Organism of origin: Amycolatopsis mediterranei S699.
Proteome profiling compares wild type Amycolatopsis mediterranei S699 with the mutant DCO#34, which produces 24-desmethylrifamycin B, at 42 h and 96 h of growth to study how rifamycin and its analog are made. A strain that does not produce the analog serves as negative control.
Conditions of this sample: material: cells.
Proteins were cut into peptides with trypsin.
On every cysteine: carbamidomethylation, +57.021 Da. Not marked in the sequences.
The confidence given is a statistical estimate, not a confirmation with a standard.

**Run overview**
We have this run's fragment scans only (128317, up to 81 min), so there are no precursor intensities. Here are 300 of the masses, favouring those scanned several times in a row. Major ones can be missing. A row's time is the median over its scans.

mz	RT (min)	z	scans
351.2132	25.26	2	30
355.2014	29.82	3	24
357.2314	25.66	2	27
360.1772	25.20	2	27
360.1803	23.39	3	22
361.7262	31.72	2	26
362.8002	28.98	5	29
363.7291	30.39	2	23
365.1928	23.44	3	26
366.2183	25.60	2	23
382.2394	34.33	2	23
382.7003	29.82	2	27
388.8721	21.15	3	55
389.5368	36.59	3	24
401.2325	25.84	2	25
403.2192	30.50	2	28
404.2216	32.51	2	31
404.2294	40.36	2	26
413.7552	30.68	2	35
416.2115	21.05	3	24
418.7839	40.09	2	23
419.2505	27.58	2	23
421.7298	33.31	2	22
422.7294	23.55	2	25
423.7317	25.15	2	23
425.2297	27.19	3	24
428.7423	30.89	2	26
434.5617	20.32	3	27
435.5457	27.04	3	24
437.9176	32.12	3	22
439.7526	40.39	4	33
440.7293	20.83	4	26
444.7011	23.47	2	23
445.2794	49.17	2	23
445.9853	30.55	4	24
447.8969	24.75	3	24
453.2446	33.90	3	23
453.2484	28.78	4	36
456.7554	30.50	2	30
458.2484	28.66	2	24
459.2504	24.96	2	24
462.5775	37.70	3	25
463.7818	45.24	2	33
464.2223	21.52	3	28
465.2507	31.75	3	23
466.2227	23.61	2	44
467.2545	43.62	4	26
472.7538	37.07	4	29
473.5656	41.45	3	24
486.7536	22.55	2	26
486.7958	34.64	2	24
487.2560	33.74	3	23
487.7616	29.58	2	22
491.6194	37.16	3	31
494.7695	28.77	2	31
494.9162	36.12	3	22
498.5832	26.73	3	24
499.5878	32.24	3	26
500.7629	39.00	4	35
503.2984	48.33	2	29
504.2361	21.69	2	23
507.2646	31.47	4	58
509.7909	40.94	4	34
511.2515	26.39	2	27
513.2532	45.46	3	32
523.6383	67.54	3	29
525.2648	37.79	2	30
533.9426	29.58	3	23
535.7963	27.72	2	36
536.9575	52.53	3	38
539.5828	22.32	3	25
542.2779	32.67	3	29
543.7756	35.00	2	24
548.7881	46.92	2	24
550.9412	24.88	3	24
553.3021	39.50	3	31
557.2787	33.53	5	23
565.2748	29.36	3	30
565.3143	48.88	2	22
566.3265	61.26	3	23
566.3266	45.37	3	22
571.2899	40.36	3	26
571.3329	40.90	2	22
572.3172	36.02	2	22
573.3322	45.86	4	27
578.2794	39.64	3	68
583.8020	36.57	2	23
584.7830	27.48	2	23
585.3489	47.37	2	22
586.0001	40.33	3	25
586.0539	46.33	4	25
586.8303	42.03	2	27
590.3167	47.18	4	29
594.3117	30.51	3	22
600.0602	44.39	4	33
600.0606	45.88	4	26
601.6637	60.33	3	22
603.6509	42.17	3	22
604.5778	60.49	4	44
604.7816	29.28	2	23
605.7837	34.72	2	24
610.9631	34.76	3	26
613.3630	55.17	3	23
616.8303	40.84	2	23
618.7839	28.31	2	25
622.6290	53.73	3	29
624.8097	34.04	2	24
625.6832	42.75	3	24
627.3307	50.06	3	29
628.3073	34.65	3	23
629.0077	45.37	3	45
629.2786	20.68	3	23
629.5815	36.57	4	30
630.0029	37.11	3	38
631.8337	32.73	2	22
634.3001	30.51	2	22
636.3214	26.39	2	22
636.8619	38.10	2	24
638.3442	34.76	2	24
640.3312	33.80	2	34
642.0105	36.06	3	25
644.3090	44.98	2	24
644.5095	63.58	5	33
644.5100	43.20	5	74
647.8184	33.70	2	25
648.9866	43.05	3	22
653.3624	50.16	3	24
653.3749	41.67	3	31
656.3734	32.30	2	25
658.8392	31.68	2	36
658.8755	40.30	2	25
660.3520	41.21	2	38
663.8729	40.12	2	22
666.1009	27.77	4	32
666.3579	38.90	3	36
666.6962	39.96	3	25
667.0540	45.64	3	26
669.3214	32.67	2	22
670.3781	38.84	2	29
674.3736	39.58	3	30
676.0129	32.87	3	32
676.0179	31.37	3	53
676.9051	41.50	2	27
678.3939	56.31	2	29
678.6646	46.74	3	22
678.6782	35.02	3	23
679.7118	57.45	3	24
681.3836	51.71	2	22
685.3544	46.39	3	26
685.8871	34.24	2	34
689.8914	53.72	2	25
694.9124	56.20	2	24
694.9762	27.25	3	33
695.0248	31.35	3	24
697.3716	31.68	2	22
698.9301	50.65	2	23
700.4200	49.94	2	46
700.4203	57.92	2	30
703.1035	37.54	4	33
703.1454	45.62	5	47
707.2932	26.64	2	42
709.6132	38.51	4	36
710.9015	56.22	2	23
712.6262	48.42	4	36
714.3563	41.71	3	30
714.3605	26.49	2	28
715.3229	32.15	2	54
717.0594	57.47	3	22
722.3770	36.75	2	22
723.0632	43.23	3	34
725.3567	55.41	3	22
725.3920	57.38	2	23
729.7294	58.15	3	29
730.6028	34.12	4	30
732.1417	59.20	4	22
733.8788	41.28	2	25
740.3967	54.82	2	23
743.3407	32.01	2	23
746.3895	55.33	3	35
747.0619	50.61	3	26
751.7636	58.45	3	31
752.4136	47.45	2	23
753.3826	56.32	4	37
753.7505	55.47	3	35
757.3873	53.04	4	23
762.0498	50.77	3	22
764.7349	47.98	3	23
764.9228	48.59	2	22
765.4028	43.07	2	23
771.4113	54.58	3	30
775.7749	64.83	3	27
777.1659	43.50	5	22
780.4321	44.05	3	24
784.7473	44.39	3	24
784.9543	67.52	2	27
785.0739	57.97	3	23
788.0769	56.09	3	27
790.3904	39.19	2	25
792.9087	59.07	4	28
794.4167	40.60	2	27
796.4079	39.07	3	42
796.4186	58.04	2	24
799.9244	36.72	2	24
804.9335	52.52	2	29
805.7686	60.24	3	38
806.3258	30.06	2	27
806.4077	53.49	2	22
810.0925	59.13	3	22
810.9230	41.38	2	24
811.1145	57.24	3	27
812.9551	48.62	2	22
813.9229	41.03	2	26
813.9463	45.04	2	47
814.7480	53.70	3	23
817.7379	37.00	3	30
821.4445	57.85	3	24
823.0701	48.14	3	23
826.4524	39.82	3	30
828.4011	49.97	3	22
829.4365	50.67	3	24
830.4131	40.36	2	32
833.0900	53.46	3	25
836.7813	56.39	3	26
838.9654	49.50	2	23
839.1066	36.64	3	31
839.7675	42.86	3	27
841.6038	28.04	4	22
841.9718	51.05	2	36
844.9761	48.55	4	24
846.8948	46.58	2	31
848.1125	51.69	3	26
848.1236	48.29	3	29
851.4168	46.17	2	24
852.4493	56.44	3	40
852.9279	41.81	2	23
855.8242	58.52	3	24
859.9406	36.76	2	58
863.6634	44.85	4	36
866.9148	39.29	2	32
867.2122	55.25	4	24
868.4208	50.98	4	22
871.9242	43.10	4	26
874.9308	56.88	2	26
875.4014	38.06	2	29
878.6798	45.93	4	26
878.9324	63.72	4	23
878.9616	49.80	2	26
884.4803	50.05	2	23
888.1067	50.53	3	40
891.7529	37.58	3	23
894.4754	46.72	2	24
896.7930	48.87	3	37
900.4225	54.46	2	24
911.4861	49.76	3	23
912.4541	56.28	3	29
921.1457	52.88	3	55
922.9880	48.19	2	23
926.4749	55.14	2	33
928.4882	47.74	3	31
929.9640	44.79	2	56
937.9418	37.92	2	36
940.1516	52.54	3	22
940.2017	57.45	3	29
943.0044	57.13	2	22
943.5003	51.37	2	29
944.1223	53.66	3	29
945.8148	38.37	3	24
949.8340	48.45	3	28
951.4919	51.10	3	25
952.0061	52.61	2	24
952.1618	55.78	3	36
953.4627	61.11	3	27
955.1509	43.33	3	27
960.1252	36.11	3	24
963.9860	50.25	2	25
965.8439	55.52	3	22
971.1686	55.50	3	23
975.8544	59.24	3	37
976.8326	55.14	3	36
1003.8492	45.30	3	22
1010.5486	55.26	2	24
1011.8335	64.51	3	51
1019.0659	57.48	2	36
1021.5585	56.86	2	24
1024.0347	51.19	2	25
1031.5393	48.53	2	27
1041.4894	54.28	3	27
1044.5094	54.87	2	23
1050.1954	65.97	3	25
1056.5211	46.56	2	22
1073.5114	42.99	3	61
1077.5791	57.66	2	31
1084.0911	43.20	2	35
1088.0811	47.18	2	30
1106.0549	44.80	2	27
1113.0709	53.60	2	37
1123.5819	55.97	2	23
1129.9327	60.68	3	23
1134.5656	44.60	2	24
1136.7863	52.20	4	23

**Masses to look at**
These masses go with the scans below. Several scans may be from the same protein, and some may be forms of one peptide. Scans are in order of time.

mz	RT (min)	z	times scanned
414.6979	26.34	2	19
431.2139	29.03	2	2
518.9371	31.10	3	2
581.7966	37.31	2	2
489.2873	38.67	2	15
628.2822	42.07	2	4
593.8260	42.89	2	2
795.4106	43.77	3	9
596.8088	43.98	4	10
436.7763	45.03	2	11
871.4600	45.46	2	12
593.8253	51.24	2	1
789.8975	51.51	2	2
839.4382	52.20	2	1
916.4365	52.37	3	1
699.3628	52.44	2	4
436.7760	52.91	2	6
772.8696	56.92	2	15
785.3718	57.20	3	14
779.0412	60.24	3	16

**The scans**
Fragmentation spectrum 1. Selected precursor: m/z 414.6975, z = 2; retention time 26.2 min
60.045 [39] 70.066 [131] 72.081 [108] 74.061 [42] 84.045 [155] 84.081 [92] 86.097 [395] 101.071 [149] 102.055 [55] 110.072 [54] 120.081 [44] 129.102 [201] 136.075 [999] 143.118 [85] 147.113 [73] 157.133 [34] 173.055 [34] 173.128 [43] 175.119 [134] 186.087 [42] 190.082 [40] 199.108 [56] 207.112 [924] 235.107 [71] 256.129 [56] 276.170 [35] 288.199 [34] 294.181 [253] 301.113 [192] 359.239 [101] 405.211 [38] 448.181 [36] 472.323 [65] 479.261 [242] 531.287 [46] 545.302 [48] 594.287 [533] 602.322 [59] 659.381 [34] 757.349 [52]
Assignments: 147.113: y1 +K, 294.181: y2 +F, 479.261: y4 +GQ, 594.287: y5 +D, 757.349: y6 +Y, 235.107: b2 +AY, 129.102: y1-H2O, 276.170: y2-H2O, 405.211: y3-NH3, 207.112: a2, 173.055: internal DG, 186.087: internal GQ, 301.113: internal DGQ, 448.181: internal DGQF, 84.045: Q-NH3 immonium, 84.081: K-NH3 immonium, 101.071: Q immonium, 120.081: F immonium, 136.075: Y immonium
Best candidate: AYDGQFK
ID confidence: very strong
Source protein: Isocitrate dehydrogenase [NADP] (RAM_04255, A0A9R0U699)

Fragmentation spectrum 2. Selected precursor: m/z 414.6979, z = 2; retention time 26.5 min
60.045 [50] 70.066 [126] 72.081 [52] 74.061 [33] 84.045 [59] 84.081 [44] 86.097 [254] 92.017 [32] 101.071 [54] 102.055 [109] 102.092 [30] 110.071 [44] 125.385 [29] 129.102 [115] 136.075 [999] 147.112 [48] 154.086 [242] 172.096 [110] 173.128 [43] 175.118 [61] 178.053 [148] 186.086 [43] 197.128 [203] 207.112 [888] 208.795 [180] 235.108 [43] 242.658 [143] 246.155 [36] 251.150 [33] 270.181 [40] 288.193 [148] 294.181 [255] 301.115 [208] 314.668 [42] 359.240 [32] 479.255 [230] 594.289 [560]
The same precursor as scan 1 and at about the same time. Recurring here: scan 1's b2, y1, y2, y4 and y5.
Assignments: 147.112: y1 +K, 294.181: y2 +F, 479.255: y4 +GQ, 594.289: y5 +D, 235.108: b2 +AY, 129.102: y1-H2O, 207.112: a2, 186.086: internal GQ, 301.115: internal DGQ, 84.045: Q-NH3 immonium, 84.081: K-NH3 immonium, 101.071: Q immonium, 136.075: Y immonium
Best candidate: AYDGQFK
ID confidence: strong
Source protein: Isocitrate dehydrogenase [NADP] (RAM_04255, A0A9R0U699)

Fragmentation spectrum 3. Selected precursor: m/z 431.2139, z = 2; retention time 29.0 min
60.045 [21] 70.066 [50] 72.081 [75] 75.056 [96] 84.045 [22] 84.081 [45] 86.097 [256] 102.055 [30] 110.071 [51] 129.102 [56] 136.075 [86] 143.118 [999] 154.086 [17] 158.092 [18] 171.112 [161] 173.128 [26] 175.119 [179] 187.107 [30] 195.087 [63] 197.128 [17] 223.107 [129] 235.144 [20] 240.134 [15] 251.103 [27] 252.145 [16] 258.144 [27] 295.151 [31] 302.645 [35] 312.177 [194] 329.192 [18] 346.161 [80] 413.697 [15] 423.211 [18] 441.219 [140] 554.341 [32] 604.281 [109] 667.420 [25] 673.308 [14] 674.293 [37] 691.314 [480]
Assignments: 175.119: y1 +R, 312.177: y2 +H, 441.219: y3 +E, 604.281: y4 +Y, 302.645: y4++, 691.314: y5 +S, 346.161: y5++, 171.112: b2 +GI, 258.144: b3 +S, 158.092: y1-NH3, 295.151: y2-NH3, 423.211: y3-H2O, 673.308: y5-H2O, 674.293: y5-NH3, 240.134: b3-H2O, 143.118: a2, 223.107: internal SY-CO, 251.103: internal SY, 60.045: S immonium, 84.045: E-H2O immonium, 86.097: L/I immonium, 102.055: E immonium, 110.071: H immonium, 136.075: Y immonium
Best candidate: GISYEHR
ID confidence: strong
Source protein: Isocitrate dehydrogenase [NADP] (RAM_04255, A0A9R0U699)

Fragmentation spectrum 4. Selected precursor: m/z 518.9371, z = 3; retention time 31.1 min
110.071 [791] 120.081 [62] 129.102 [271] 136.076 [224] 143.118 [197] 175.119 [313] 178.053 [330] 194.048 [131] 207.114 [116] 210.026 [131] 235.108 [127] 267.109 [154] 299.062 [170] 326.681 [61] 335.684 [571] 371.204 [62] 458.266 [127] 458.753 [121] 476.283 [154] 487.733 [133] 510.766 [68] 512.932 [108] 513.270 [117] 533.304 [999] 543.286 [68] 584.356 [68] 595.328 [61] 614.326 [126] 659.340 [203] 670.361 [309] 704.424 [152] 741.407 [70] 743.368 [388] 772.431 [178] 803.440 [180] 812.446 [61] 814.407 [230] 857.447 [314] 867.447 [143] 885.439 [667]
Assignments: 175.119: y1 +R, 476.283: y4 +TVT, 533.304: y5 +G, 670.361: y6 +H, 335.684: y6++, 741.407: y7 +A, 371.204: y7++, 812.446: y8 +A, 543.286: b5, 614.326: b6 +A, 743.368: b7 +E, 814.407: b8 +A, 885.439: b9 +A, 458.266: y4-H2O, 326.681: y6-H2O++, 857.447: a9, 512.932: precursor-H2O+++, 513.270: precursor-NH3+++, 110.071: H immonium
Best candidate: GRTVEAEAAHGTVTR
ID confidence: very strong
Source protein: Isocitrate dehydrogenase [NADP] (RAM_04255, A0A9R0U699)

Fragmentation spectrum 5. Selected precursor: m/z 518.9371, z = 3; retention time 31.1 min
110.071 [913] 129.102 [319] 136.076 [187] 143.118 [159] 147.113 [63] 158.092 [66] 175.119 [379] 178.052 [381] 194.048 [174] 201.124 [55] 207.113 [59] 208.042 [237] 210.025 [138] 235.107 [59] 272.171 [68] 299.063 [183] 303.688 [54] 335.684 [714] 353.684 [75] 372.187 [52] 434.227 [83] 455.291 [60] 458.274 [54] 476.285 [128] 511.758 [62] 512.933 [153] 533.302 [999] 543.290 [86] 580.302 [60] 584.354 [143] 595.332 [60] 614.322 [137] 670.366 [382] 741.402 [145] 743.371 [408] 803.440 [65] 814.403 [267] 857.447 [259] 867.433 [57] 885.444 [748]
Same precursor as scan 4 and at about the same time. The peaks in common include scan 4's b8, b9, y1, y4, y5, y6, y6++ and y7.
Assignments: 175.119: y1 +R, 476.285: y4 +TVT, 533.302: y5 +G, 670.366: y6 +H, 335.684: y6++, 741.402: y7 +A, 158.092: b3++ +GRT, 543.290: b5 +VE, 614.322: b6 +A, 743.371: b7 +E, 372.187: b7++, 814.403: b8 +A, 885.444: b9 +A, 511.758: b10++ +H, 458.274: y4-H2O, 867.433: b9-H2O, 434.227: b9-H2O++, 857.447: a9, 512.933: precursor-H2O+++, 201.124: internal TV, 110.071: H immonium
Best candidate: GRTVEAEAAHGTVTR
ID confidence: very strong
Source protein: Isocitrate dehydrogenase [NADP] (RAM_04255, A0A9R0U699)

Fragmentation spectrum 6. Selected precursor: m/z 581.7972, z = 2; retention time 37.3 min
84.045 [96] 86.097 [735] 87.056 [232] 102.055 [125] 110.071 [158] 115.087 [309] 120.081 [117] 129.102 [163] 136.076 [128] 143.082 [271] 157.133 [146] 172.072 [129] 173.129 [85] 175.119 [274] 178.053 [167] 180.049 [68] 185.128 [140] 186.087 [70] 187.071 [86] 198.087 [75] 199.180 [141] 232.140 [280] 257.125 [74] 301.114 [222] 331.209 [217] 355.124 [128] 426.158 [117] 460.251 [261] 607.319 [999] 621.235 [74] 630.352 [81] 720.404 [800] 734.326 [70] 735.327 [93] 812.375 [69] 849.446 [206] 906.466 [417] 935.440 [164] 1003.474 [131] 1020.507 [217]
Assignments: 175.119: y1 +R, 232.140: y2 +G, 331.209: y3 +V, 460.251: y4 +E, 607.319: y5 +F, 720.404: y6 +I, 849.446: y7 +E, 906.466: y8 +G, 1020.507: y9 +N, 143.082: b2 +AA, 257.125: b3 +N, 426.158: b5-NH3, 115.087: a2, 172.072: internal NG, 186.087: internal AN, 187.071: internal GE, 301.114: internal NGE, 84.045: E-H2O immonium, 86.097: L/I immonium, 87.056: N immonium, 102.055: E immonium, 120.081: F immonium
Best candidate: AANGEIFEVGR
ID confidence: very strong
Source protein: DUF4262 domain-containing protein (RAM_27015, A0A9R0P074)

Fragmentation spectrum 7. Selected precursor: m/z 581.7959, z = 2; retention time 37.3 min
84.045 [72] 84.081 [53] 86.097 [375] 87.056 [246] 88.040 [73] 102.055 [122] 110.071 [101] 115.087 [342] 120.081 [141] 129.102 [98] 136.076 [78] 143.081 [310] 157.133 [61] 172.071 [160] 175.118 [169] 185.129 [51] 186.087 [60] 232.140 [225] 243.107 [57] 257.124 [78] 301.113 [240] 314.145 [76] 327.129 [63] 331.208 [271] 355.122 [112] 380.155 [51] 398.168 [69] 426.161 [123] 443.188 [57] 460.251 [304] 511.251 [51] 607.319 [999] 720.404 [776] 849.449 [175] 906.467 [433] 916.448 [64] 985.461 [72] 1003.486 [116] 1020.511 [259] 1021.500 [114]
Same precursor as scan 6 and at about the same time. Recurring here: scan 6's y2, y3, y4, y5, y6, y7, y8 and y9.
Assignments: 175.118: y1 +R, 232.140: y2 +G, 331.208: y3 +V, 460.251: y4 +E, 607.319: y5 +F, 720.404: y6 +I, 849.449: y7 +E, 906.467: y8 +G, 1020.511: y9 +N, 143.081: b2 +AA, 257.124: b3 +N, 314.145: b4 +G, 443.188: b5 +E, 1003.486: y9-NH3, 426.161: b5-NH3, 115.087: a2, 172.071: internal NG, 186.087: internal AN, 243.107: internal ANG, 301.113: internal NGE, 84.045: E-H2O immonium, 86.097: L/I immonium, 87.056: N immonium, 102.055: E immonium, 120.081: F immonium
Best candidate: AANGEIFEVGR
ID confidence: very strong
Source protein: DUF4262 domain-containing protein (RAM_27015, A0A9R0P074)

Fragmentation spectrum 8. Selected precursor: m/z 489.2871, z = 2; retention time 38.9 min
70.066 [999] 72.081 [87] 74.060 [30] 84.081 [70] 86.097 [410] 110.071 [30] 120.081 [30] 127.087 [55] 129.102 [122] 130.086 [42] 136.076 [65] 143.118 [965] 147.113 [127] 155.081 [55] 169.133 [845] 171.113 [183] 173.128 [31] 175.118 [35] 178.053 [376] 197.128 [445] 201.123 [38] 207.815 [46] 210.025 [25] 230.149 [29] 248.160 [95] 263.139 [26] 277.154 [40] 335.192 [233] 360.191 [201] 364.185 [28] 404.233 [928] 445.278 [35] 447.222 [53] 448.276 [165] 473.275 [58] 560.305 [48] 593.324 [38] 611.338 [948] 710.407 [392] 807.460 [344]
Assignments: 147.113: y1 +K, 248.160: y2 +T, 335.192: y3 +S, 448.276: y4 +L, 611.338: y5 +Y, 710.407: y6 +V, 807.460: y7 +P, 404.233: y7++, 171.113: b2 +GL, 129.102: y1-H2O, 130.086: y1-NH3, 230.149: y2-H2O, 593.324: y5-H2O, 143.118: a2, 169.133: internal PV-CO, 173.128: internal LS-CO, 197.128: internal PV, 201.123: internal LS, 263.139: internal VY, 277.154: internal YL, 360.191: internal PVY, 364.185: internal YLS, 473.275: internal LPVY, 560.305: internal PVYLS, 70.066: P immonium, 72.081: V immonium, 74.060: T immonium, 84.081: K-NH3 immonium, 86.097: L/I immonium, 136.076: Y immonium
Best candidate: GLPVYLSTK
ID confidence: very strong
Source protein: Isocitrate dehydrogenase [NADP] (RAM_04255, A0A9R0U699)

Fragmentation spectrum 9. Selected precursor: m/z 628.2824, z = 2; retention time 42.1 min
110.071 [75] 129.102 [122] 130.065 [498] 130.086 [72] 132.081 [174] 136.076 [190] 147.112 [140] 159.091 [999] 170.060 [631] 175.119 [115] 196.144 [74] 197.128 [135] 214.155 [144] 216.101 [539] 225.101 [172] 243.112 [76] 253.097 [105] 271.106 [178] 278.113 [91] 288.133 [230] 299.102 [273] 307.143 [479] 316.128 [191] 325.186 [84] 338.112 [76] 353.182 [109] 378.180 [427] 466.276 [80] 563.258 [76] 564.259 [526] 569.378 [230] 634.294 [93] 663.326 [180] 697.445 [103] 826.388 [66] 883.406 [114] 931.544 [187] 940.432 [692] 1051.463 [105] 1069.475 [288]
Assignments: 147.112: y1 +K, 307.143: y2 +C, 378.180: y3 +A, 564.259: y4 +W, 663.326: y5 +V, 826.388: y6 +Y, 883.406: y7 +G, 940.432: y8 +G, 1069.475: y9 +E, 316.128: b2 +WE, 129.102: y1-H2O, 130.086: y1-NH3, 1051.463: y9-H2O, 288.133: a2, 278.113: internal GGY, 136.076: Y immonium, 159.091: W immonium
Best candidate: WEGGYVWACK
ID confidence: very strong
Source protein: Isocitrate dehydrogenase [NADP] (RAM_04255, A0A9R0U699)

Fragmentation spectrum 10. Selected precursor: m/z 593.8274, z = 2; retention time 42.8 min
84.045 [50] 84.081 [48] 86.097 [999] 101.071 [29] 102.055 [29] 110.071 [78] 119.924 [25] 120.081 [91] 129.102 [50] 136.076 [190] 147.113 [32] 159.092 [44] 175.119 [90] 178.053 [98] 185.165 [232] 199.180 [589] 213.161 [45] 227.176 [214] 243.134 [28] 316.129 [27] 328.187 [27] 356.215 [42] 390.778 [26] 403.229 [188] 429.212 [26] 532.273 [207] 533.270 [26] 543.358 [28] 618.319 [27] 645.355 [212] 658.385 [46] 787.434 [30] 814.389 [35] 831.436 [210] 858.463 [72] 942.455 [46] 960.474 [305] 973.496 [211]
Assignments: 147.113: y1 +K, 403.229: y4 +GQA, 532.273: y5 +E, 645.355: y6 +I, 831.436: y7 +W, 960.474: y8 +E, 227.176: b2 +LI, 356.215: b3 +E, 129.102: y1-H2O, 942.455: y8-H2O, 199.180: a2, 243.134: internal IE, 316.129: internal EW, 429.212: internal IEW, 84.045: E-H2O immonium, 84.081: K-NH3 immonium, 86.097: L/I immonium, 101.071: Q immonium, 102.055: E immonium, 159.092: W immonium
Best candidate: LIEWIEGQAK
ID confidence: very strong
Source protein: DUF4262 domain-containing protein (RAM_27015, A0A9R0P074)

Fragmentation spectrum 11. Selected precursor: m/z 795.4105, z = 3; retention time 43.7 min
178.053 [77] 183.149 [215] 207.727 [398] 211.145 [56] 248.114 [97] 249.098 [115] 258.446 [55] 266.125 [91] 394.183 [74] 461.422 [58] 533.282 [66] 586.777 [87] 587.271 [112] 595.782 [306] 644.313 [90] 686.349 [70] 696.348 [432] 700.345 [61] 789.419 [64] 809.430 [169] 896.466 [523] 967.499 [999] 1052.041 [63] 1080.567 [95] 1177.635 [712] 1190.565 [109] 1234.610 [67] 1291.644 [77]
Assignments: 533.282: y4, 696.348: y5 +Y, 809.430: y6 +I, 896.466: y7 +S, 967.499: y8 +A, 1177.635: y10 +PI, 266.125: b2 +QH, 394.183: b3 +Q, 248.114: b2-H2O, 249.098: b2-NH3, 595.782: b11-NH3++, 644.313: b12-NH3++, 183.149: internal PI-CO, 211.145: internal PI
Best candidate: QHQQGKPTSTNPIASIYAWTR
ID confidence: strong
Source protein: Isocitrate dehydrogenase [NADP] (RAM_04255, A0A9R0U699)

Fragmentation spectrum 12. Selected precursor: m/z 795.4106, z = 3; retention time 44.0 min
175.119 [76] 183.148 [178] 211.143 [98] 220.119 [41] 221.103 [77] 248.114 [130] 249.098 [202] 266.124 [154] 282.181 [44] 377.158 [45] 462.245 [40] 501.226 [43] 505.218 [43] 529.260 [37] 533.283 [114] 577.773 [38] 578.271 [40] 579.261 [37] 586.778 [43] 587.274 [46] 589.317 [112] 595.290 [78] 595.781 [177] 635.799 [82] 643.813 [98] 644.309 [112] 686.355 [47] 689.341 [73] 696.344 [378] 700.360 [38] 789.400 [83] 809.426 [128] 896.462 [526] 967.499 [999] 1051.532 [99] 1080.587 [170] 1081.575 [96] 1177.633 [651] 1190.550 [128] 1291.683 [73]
Same precursor as scan 11 and at about the same time. Recurring here: scan 11's b2, y4, y5, y6, y7, y8 and y10.
Assignments: 175.119: y1 +R, 462.245: y3 +WT, 533.283: y4 +A, 696.344: y5 +Y, 809.426: y6 +I, 896.462: y7 +S, 967.499: y8 +A, 1080.587: y9 +I, 1177.633: y10 +P, 589.317: y10++, 1291.683: y11 +N, 266.124: b2 +QH, 579.261: b5 +QQG, 1051.532: y19-NH3++, 248.114: b2-H2O, 249.098: b2-NH3, 377.158: b3-NH3, 505.218: b4-NH3, 689.341: b6-H2O, 1190.550: b11-NH3, 595.290: b11-H2O++, 595.781: b11-NH3++, 643.813: b12-H2O++, 644.309: b12-NH3++, 700.360: b13-H2O++, 789.400: precursor-H2O+++, 183.148: internal PI-CO, 211.143: internal PI, 282.181: internal PIA, 501.226: internal PTSTN
Best candidate: QHQQGKPTSTNPIASIYAWTR
ID confidence: very strong
Source protein: Isocitrate dehydrogenase [NADP] (RAM_04255, A0A9R0U699)

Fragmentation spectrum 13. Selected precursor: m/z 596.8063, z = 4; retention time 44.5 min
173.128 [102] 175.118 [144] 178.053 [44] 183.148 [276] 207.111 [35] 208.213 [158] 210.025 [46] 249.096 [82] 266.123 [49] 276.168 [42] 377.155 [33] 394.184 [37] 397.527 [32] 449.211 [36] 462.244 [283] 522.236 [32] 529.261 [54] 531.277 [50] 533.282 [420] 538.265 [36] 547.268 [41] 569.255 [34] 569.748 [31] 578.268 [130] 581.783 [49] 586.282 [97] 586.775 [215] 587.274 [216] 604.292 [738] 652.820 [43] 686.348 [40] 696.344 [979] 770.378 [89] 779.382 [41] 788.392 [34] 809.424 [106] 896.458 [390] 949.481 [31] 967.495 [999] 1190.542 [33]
Same neutral mass as scan 11, in a different charge state. Recurring here: scan 11's b2, b3, y4, y5, y6, y7 and y8.
Assignments: 175.118: y1 +R, 276.168: y2 +T, 462.244: y3 +W, 533.282: y4 +A, 696.344: y5 +Y, 809.424: y6 +I, 896.458: y7 +S, 967.495: y8 +A, 266.123: b2 +QH, 394.184: b3 +Q, 522.236: b4 +Q, 547.268: b10++, 604.292: b11++ +N, 652.820: b12++ +P, 788.392: b15++ +IAS, 949.481: y8-H2O, 249.096: b2-NH3, 377.155: b3-NH3, 538.265: b10-H2O++, 1190.542: b11-NH3, 779.382: b15-H2O++
Best candidate: QHQQGKPTSTNPIASIYAWTR
ID confidence: very strong
Source protein: Isocitrate dehydrogenase [NADP] (RAM_04255, A0A9R0U699)

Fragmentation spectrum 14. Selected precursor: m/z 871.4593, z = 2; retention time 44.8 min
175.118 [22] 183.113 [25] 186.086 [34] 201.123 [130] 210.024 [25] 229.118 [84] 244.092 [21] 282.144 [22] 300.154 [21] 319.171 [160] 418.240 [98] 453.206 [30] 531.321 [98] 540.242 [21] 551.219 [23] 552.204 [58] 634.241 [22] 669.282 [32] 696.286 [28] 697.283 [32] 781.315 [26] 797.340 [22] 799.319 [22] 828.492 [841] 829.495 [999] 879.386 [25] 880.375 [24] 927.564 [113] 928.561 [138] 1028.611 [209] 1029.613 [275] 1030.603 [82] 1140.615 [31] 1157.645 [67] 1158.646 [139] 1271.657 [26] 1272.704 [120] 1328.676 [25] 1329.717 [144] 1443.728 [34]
Assignments: 175.118: y1 +R, 319.171: y3 +GS, 418.240: y4 +V, 531.321: y5 +I, 828.492: y8 +PTV, 927.564: y9 +V, 1028.611: y10 +T, 1157.645: y11 +E, 229.118: b2 +EV, 300.154: b3 +A, 1140.615: y11-NH3, 282.144: b3-H2O, 453.206: b5-H2O, 696.286: b7-H2O, 697.283: b7-NH3, 797.340: b8-H2O, 201.123: a2, 186.086: internal AN, 244.092: internal NE
Best candidate: EVANGNETVPTVIVGSR
ID confidence: very strong
Source protein: Glutaredoxin-like protein (RAM_45370, A0A9R0P788)

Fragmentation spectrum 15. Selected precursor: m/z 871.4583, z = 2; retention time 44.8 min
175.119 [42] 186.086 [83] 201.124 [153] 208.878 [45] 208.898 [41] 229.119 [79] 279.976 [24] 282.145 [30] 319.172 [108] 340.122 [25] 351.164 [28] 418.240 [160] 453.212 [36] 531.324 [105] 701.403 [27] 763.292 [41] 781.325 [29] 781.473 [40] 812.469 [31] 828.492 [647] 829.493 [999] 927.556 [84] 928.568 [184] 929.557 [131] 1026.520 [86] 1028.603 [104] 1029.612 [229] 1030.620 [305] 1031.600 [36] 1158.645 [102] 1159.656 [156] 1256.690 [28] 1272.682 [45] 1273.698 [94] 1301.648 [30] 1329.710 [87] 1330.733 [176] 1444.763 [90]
The same precursor as scan 14 and at about the same time. Shared peaks include that scan's b2, y1, y3, y4, y5, y8, y9 and y10.
Assignments: 175.119: y1 +R, 319.172: y3 +GS, 418.240: y4 +V, 531.324: y5 +I, 828.492: y8 +PTV, 927.556: y9 +V, 1028.603: y10 +T, 229.119: b2 +EV, 282.145: b3-H2O, 453.212: b5-H2O, 201.124: a2
Best candidate: EVANGNETVPTVIVGSR
ID confidence: very strong
Source protein: Glutaredoxin-like protein (RAM_45370, A0A9R0P788)

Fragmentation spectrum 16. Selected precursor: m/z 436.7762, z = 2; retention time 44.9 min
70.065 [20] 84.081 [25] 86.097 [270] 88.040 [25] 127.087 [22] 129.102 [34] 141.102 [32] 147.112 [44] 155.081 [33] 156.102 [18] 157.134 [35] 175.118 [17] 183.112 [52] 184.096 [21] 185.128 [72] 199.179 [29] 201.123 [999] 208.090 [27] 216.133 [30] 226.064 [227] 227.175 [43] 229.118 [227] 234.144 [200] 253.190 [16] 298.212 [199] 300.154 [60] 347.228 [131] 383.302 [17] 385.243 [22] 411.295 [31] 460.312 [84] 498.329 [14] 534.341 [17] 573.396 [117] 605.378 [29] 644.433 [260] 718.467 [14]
Assignments: 147.112: y1 +K, 234.144: y2 +S, 347.228: y3 +I, 460.312: y4 +L, 573.396: y5 +L, 644.433: y6 +A, 229.118: b2 +DL, 300.154: b3 +A, 129.102: y1-H2O, 216.133: y2-H2O, 88.040: a1, 201.123: a2, 157.134: internal LA-CO, 185.128: internal LA, 199.179: internal LL-CO, 227.175: internal LL, 298.212: internal LAL, 411.295: internal LALL, 84.081: K-NH3 immonium, 86.097: L/I immonium
Best candidate: DLALLISK
ID confidence: very strong
Source protein: Isocitrate dehydrogenase [NADP] (RAM_04255, A0A9R0U699)

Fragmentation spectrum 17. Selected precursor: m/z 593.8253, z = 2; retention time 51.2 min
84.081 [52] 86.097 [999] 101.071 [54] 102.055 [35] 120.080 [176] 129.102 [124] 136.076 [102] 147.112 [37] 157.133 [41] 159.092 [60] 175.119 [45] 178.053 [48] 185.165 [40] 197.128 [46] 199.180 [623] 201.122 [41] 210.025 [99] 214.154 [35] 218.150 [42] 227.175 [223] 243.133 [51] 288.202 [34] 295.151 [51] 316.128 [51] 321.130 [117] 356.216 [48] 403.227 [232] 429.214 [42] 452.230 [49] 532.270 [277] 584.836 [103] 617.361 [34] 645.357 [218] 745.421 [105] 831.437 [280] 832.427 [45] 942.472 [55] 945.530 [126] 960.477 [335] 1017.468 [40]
Same precursor as scan 10, but 8 min later. Shared peaks include scan 10's b2, b3, y1, y4, y5, y6, y7 and y8.
Assignments: 147.112: y1 +K, 218.150: y2 +A, 403.227: y4 +GQ, 532.270: y5 +E, 645.357: y6 +I, 831.437: y7 +W, 960.477: y8 +E, 227.175: b2 +LI, 356.216: b3 +E, 129.102: y1-H2O, 201.122: y2-NH3, 942.472: y8-H2O, 199.180: a2, 243.133: internal IE, 316.128: internal EW, 429.214: internal IEW, 84.081: K-NH3 immonium, 86.097: L/I immonium, 101.071: Q immonium, 102.055: E immonium, 159.092: W immonium
Best candidate: LIEWIEGQAK
ID confidence: very strong
Source protein: DUF4262 domain-containing protein (RAM_27015, A0A9R0P074)

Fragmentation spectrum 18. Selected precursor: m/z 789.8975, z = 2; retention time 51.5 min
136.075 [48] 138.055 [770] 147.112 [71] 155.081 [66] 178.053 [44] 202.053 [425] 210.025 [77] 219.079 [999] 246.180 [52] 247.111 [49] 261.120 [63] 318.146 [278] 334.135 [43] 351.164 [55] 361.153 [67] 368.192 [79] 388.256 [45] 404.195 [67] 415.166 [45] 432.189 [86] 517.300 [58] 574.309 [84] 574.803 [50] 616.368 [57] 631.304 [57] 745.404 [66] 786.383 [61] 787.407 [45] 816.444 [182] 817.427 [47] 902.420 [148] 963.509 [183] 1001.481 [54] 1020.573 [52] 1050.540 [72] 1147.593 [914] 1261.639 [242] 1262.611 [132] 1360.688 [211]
Assignments: 147.112: y1 +K, 246.180: y2 +V, 388.256: y4 +AA, 517.300: y5 +E, 616.368: y6 +V, 745.404: y7 +E, 816.444: y8 +A, 963.509: y9 +F, 1050.540: y10 +S, 1147.593: y11 +P, 574.309: y11++, 1261.639: y12 +N, 1360.688: y13 +V, 219.079: b2 +AM[Oxidation], 318.146: b3 +V, 432.189: b4 +N, 155.081: b2-CH4SO, 368.192: b4-CH4SO, 415.166: b4-NH3, 404.195: a4, 247.111: internal M[Oxidation]V, 361.153: internal M[Oxidation]VN, 631.304: internal PSFAEV
Best candidate: AM[Oxidation]VNPSFAEVEAAVK
ID confidence: very strong
Source protein: Glutaredoxin-like protein (RAM_45370, A0A9R0P788)

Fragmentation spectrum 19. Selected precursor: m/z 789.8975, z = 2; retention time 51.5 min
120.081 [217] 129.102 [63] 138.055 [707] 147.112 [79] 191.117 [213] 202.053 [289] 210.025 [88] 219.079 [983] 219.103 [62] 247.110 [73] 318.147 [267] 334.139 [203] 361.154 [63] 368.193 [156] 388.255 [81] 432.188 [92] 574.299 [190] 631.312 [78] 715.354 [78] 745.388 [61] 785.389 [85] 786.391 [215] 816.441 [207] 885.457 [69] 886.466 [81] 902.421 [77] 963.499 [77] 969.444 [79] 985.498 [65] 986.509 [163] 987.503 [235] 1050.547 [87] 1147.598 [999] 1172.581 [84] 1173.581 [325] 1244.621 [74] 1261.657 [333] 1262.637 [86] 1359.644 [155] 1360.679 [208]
The same precursor as scan 18 and at about the same time. Recurring here: scan 18's y1, y4, y8, y9, y10, y11, y11++ and y12.
Assignments: 147.112: y1 +K, 388.255: y4 +AAV, 816.441: y8, 963.499: y9 +F, 1050.547: y10 +S, 1147.598: y11 +P, 574.299: y11++, 1261.657: y12 +N, 219.079: b2 +AM[Oxidation], 318.147: b3 +V, 432.188: b4 +N, 129.102: y1-H2O, 1244.621: y12-NH3, 368.193: b4-CH4SO, 247.110: internal M[Oxidation]V, 361.154: internal M[Oxidation]VN, 120.081: F immonium
Best candidate: AM[Oxidation]VNPSFAEVEAAVK
ID confidence: very strong
Source protein: Glutaredoxin-like protein (RAM_45370, A0A9R0P788)

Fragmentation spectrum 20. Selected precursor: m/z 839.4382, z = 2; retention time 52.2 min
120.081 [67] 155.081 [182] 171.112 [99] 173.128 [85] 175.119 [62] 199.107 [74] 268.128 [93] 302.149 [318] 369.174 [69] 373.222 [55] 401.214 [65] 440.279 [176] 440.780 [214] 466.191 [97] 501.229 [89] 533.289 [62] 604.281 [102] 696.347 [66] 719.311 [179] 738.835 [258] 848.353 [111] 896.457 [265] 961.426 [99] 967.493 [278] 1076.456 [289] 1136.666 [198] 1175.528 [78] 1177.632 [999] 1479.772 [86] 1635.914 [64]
Relative to scan 13, this peptide measures about 706.33 Da lighter. Recurring here: that scan's y1, y4, y5, y7 and y8.
Assignments: 175.119: y1 +R, 533.289: y4 +AWT, 696.347: y5 +Y, 896.457: y7 +SI, 967.493: y8 +A, 1177.632: y10 +PI, 1479.772: y13 +STN, 199.107: b2 +PT, 501.229: b5 +STN, 268.128: b3-H2O, 369.174: b4-H2O, 171.112: a2
Best candidate: PTSTNPIASIYAWTR
ID confidence: very strong
Source protein: Isocitrate dehydrogenase [NADP] (RAM_04255, A0A9R0U699)

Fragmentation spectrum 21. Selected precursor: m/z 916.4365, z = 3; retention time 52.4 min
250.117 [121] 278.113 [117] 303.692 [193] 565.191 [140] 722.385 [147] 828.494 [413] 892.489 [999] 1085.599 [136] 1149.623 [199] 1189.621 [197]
Assignments: 722.385: y6, 892.489: y8 +GL, 1149.623: y11 +GSL, 278.113: b2 +NY, 565.191: b5 +DGD, 828.494: y8-CH4SO, 250.117: a2
Best candidate: NYDGDVQSDTVAQGFGSLGLM[Oxidation]TSVLR picked at isotope +1
ID confidence: weak
Source protein: Isocitrate dehydrogenase [NADP] (RAM_04255, A0A9R0U699), if the peptide is right

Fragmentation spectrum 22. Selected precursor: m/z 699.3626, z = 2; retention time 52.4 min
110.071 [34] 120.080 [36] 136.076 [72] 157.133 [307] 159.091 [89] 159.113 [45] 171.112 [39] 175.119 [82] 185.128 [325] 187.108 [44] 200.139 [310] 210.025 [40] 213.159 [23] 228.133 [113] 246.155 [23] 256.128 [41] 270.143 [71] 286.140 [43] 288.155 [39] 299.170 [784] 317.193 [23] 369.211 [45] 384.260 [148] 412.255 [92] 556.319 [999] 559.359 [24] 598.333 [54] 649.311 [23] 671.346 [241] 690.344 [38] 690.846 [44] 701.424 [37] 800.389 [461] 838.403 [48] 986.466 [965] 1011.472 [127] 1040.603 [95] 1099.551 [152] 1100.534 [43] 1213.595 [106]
Assignments: 175.119: y1 +R, 246.155: y2 +A, 317.193: y3 +A, 556.319: y6 +PAA, 671.346: y7 +D, 800.389: y8 +E, 986.466: y9 +W, 1099.551: y10 +I, 1213.595: y11 +N, 185.128: b2 +AI, 299.170: b3 +N, 412.255: b4 +I, 598.333: b5 +W, 157.133: a2, 384.260: a4, 690.846: precursor-NH3++, 200.139: internal IN-CO, 228.133: internal IN, 159.091: W immonium
Best candidate: AINIWEDPAAAAR
ID confidence: very strong
Source protein: Glutaredoxin-like protein (RAM_45370, A0A9R0P788)

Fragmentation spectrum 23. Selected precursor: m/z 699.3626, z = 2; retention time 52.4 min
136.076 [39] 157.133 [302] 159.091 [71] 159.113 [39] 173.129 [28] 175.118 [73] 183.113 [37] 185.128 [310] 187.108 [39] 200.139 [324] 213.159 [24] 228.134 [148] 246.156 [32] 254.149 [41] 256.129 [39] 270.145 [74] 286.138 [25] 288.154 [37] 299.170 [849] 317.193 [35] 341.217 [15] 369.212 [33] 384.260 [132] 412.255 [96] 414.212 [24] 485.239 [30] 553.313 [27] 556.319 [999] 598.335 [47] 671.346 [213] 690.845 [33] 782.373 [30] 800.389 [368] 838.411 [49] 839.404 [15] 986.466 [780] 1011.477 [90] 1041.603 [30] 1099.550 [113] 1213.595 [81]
The same precursor as scan 22 and at about the same time. Recurring here: scan 22's y2, y3, y6, y7, y8, y9, y10 and y11.
Assignments: 175.118: y1 +R, 246.156: y2 +A, 317.193: y3 +A, 556.319: y6 +PAA, 671.346: y7 +D, 800.389: y8 +E, 986.466: y9 +W, 1099.550: y10 +I, 1213.595: y11 +N, 185.128: b2 +AI, 299.170: b3 +N, 412.255: b4 +I, 598.335: b5 +W, 782.373: y8-H2O, 157.133: a2, 384.260: a4, 690.845: precursor-NH3++, 200.139: internal IN-CO, 228.134: internal IN, 341.217: internal INI, 414.212: internal NIW, 159.091: W immonium
Best candidate: AINIWEDPAAAAR
ID confidence: very strong
Source protein: Glutaredoxin-like protein (RAM_45370, A0A9R0P788)

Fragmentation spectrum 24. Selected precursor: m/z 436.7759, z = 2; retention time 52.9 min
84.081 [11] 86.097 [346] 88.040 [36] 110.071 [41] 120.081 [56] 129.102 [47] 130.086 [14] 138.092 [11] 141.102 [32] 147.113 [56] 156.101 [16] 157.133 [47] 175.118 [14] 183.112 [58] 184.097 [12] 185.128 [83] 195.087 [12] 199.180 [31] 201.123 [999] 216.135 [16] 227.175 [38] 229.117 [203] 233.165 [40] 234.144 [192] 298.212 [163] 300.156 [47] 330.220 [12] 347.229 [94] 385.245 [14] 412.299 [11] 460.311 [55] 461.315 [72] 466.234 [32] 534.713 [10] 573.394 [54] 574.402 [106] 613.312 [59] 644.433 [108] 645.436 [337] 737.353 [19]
Same precursor as scan 16, but 8 min later. Shared peaks include that scan's b2, b3, y1, y2, y3, y4, y5 and y6.
Assignments: 147.113: y1 +K, 234.144: y2 +S, 347.229: y3 +I, 460.311: y4 +L, 573.394: y5 +L, 644.433: y6 +A, 229.117: b2 +DL, 300.156: b3 +A, 129.102: y1-H2O, 130.086: y1-NH3, 216.135: y2-H2O, 88.040: a1, 201.123: a2, 157.133: internal LA-CO, 185.128: internal LA, 199.180: internal LL-CO, 227.175: internal LL, 298.212: internal LAL, 84.081: K-NH3 immonium, 86.097: L/I immonium
Best candidate: DLALLISK
ID confidence: very strong
Source protein: Isocitrate dehydrogenase [NADP] (RAM_04255, A0A9R0U699)

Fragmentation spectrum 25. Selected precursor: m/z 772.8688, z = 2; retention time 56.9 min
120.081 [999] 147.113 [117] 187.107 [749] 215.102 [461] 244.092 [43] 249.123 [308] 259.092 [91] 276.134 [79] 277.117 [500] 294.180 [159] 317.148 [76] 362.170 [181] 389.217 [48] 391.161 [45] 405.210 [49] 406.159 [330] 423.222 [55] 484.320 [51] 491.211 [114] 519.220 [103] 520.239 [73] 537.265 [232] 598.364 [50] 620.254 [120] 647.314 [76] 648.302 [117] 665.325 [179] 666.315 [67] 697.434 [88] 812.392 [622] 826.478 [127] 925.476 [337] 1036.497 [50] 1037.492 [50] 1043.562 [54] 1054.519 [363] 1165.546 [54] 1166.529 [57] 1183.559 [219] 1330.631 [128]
Assignments: 147.113: y1 +K, 294.180: y2 +F, 423.222: y3 +E, 537.265: y4 +N, 665.325: y5 +Q, 812.392: y6 +F, 925.476: y7 +I, 1054.519: y8 +E, 1183.559: y9 +E, 1330.631: y10 +F, 215.102: b2 +DV, 362.170: b3 +F, 491.211: b4 +E, 620.254: b5 +E, 405.210: y3-H2O, 520.239: y4-NH3, 647.314: y5-H2O, 648.302: y5-NH3, 1037.492: y8-NH3, 1165.546: y9-H2O, 1166.529: y9-NH3, 187.107: a2, 244.092: internal NE, 249.123: internal FE-CO, 259.092: internal EE, 276.134: internal FQ, 277.117: internal FE, 389.217: internal IFQ, 391.161: internal NEF, 406.159: internal FEE, 519.220: internal FQNE, 120.081: F immonium
Best candidate: DVFEEIFQNEFK
ID confidence: very strong
Source protein: Isocitrate dehydrogenase [NADP] (RAM_04255, A0A9R0U699)
Probably co-isolated: LWETFVSEDATLVEVNPLVR, charge 3, m/z 773.07; its peaks: 484.320: y4, 598.364: y5, 697.434: y6, 826.478: y7

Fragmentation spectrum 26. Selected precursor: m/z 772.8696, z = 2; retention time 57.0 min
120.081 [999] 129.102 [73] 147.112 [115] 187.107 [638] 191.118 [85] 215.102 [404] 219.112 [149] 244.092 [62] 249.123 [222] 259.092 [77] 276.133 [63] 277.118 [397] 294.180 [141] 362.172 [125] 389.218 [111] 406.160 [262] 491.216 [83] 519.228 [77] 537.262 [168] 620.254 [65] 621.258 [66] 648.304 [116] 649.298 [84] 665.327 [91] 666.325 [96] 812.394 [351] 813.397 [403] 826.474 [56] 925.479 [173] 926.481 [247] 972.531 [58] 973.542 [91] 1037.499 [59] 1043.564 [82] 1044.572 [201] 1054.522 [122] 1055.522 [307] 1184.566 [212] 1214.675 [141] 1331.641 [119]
Same precursor as scan 25 and at about the same time. Recurring here: scan 25's b5, y1, y2, y4, y5, y6, y7 and y8.
Assignments: 147.112: y1 +K, 294.180: y2 +F, 537.262: y4 +NE, 665.327: y5 +Q, 812.394: y6 +F, 925.479: y7 +I, 1054.522: y8 +E, 215.102: b2 +DV, 362.172: b3 +F, 491.216: b4 +E, 620.254: b5 +E, 129.102: y1-H2O, 648.304: y5-NH3, 1037.499: y8-NH3, 187.107: a2, 244.092: internal NE, 249.123: internal FE-CO, 259.092: internal EE, 276.133: internal FQ, 277.118: internal FE, 389.218: internal IFQ, 406.160: internal FEE, 120.081: F immonium
Best candidate: DVFEEIFQNEFK
ID confidence: very strong
Source protein: Isocitrate dehydrogenase [NADP] (RAM_04255, A0A9R0U699)

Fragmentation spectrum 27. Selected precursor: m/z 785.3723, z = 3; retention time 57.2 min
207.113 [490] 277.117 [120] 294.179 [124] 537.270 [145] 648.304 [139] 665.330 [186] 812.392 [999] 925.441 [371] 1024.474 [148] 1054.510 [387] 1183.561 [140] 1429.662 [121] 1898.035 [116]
Relative to scan 26, this peptide measures about 809.37 Da heavier. Recurring here: that scan's y2, y4, y5, y6 and y8. Shifted by that mass: that scan's b2 to 1024.474 (b9 here).
Assignments: 294.179: y2 +FK, 537.270: y4 +NE, 665.330: y5 +Q, 812.392: y6 +F, 1054.510: y8 +EI, 1183.561: y9 +E, 1024.474: b9, 648.304: y5-NH3, 207.113: a2, 277.117: internal FE
Best candidate: AYDGQFKDVFEEIFQNEFK
ID confidence: strong
Source protein: Isocitrate dehydrogenase [NADP] (RAM_04255, A0A9R0U699)

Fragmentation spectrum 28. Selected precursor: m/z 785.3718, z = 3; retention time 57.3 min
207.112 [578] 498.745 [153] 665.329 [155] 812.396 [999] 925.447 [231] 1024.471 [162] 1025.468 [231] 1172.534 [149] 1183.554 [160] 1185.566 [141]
Same precursor as scan 27 and at about the same time. Recurring here: that scan's b9, y5, y6 and y9.
Assignments: 665.329: y5, 812.396: y6 +F, 1183.554: y9 +EEI, 1024.471: b9, 207.112: a2
Best candidate: AYDGQFKDVFEEIFQNEFK
ID confidence: weak
Source protein: Isocitrate dehydrogenase [NADP] (RAM_04255, A0A9R0U699), if the peptide is right

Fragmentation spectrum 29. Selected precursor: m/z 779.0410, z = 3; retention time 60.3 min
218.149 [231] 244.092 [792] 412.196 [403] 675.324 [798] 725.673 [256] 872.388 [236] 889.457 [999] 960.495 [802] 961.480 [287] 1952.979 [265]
Assignments: 218.149: y2 +AK, 675.324: y6, 889.457: y8 +TL, 960.495: y9 +A, 244.092: b2 +DQ, 412.196: internal QPW
Best candidate: DQPWQTTEEFLATLDDNLAK
ID confidence: strong
Source protein: Isocitrate dehydrogenase [NADP] (RAM_04255, A0A9R0U699)

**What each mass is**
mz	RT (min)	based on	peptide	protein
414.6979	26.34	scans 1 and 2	AYDGQFK	Isocitrate dehydrogenase [NADP] (A0A9R0U699)
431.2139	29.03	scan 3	GISYEHR	Isocitrate dehydrogenase [NADP] (A0A9R0U699)
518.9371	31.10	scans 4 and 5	GRTVEAEAAHGTVTR	Isocitrate dehydrogenase [NADP] (A0A9R0U699)
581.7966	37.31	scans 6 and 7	AANGEIFEVGR	DUF4262 domain-containing protein (A0A9R0P074)
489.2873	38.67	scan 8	GLPVYLSTK	Isocitrate dehydrogenase [NADP] (A0A9R0U699)
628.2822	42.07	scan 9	WEGGYVWACK	Isocitrate dehydrogenase [NADP] (A0A9R0U699)
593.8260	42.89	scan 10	LIEWIEGQAK	DUF4262 domain-containing protein (A0A9R0P074)
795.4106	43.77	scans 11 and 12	QHQQGKPTSTNPIASIYAWTR	Isocitrate dehydrogenase [NADP] (A0A9R0U699)
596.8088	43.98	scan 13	QHQQGKPTSTNPIASIYAWTR	Isocitrate dehydrogenase [NADP] (A0A9R0U699)
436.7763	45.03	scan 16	DLALLISK	Isocitrate dehydrogenase [NADP] (A0A9R0U699)
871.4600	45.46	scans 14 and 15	EVANGNETVPTVIVGSR	Glutaredoxin-like protein (A0A9R0P788)
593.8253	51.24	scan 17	LIEWIEGQAK	DUF4262 domain-containing protein (A0A9R0P074)
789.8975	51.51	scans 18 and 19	AM[Oxidation]VNPSFAEVEAAVK	Glutaredoxin-like protein (A0A9R0P788)
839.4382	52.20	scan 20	PTSTNPIASIYAWTR	Isocitrate dehydrogenase [NADP] (A0A9R0U699)
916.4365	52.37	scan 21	NYDGDVQSDTVAQGFGSLGLM[Oxidation]TSVLR picked at isotope +1 (uncertain)	Isocitrate dehydrogenase [NADP] (A0A9R0U699), if the peptide is right
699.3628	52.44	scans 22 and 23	AINIWEDPAAAAR	Glutaredoxin-like protein (A0A9R0P788)
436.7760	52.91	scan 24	DLALLISK	Isocitrate dehydrogenase [NADP] (A0A9R0U699)
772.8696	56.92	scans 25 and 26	DVFEEIFQNEFK	Isocitrate dehydrogenase [NADP] (A0A9R0U699)
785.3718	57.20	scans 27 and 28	AYDGQFKDVFEEIFQNEFK	Isocitrate dehydrogenase [NADP] (A0A9R0U699)
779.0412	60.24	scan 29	DQPWQTTEEFLATLDDNLAK	Isocitrate dehydrogenase [NADP] (A0A9R0U699)

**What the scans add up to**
- Scans 1, 2, 3, 4, 5, 8, 9, 11, 12, 13, 16, 20, 24, 25, 26, 27 and 29: 11 peptides of Isocitrate dehydrogenase [NADP] (RAM_04255, A0A9R0U699). These scans cover residues 204-212, 218-236, 243-249, 261-270, 300-314, 318-338 and 375-402 of its 407 residues. Scans 21 and 28 may belong here too.
- Scans 6, 7, 10 and 17: 2 peptides of DUF4262 domain-containing protein (RAM_27015, A0A9R0P074). These scans cover residues 23-32 and 86-96 of its 180 residues.
- Scans 14, 15, 18, 19, 22 and 23: 3 peptides of Glutaredoxin-like protein (RAM_45370, A0A9R0P788). These scans cover residues 33-45 and 48-79 of its 88 residues.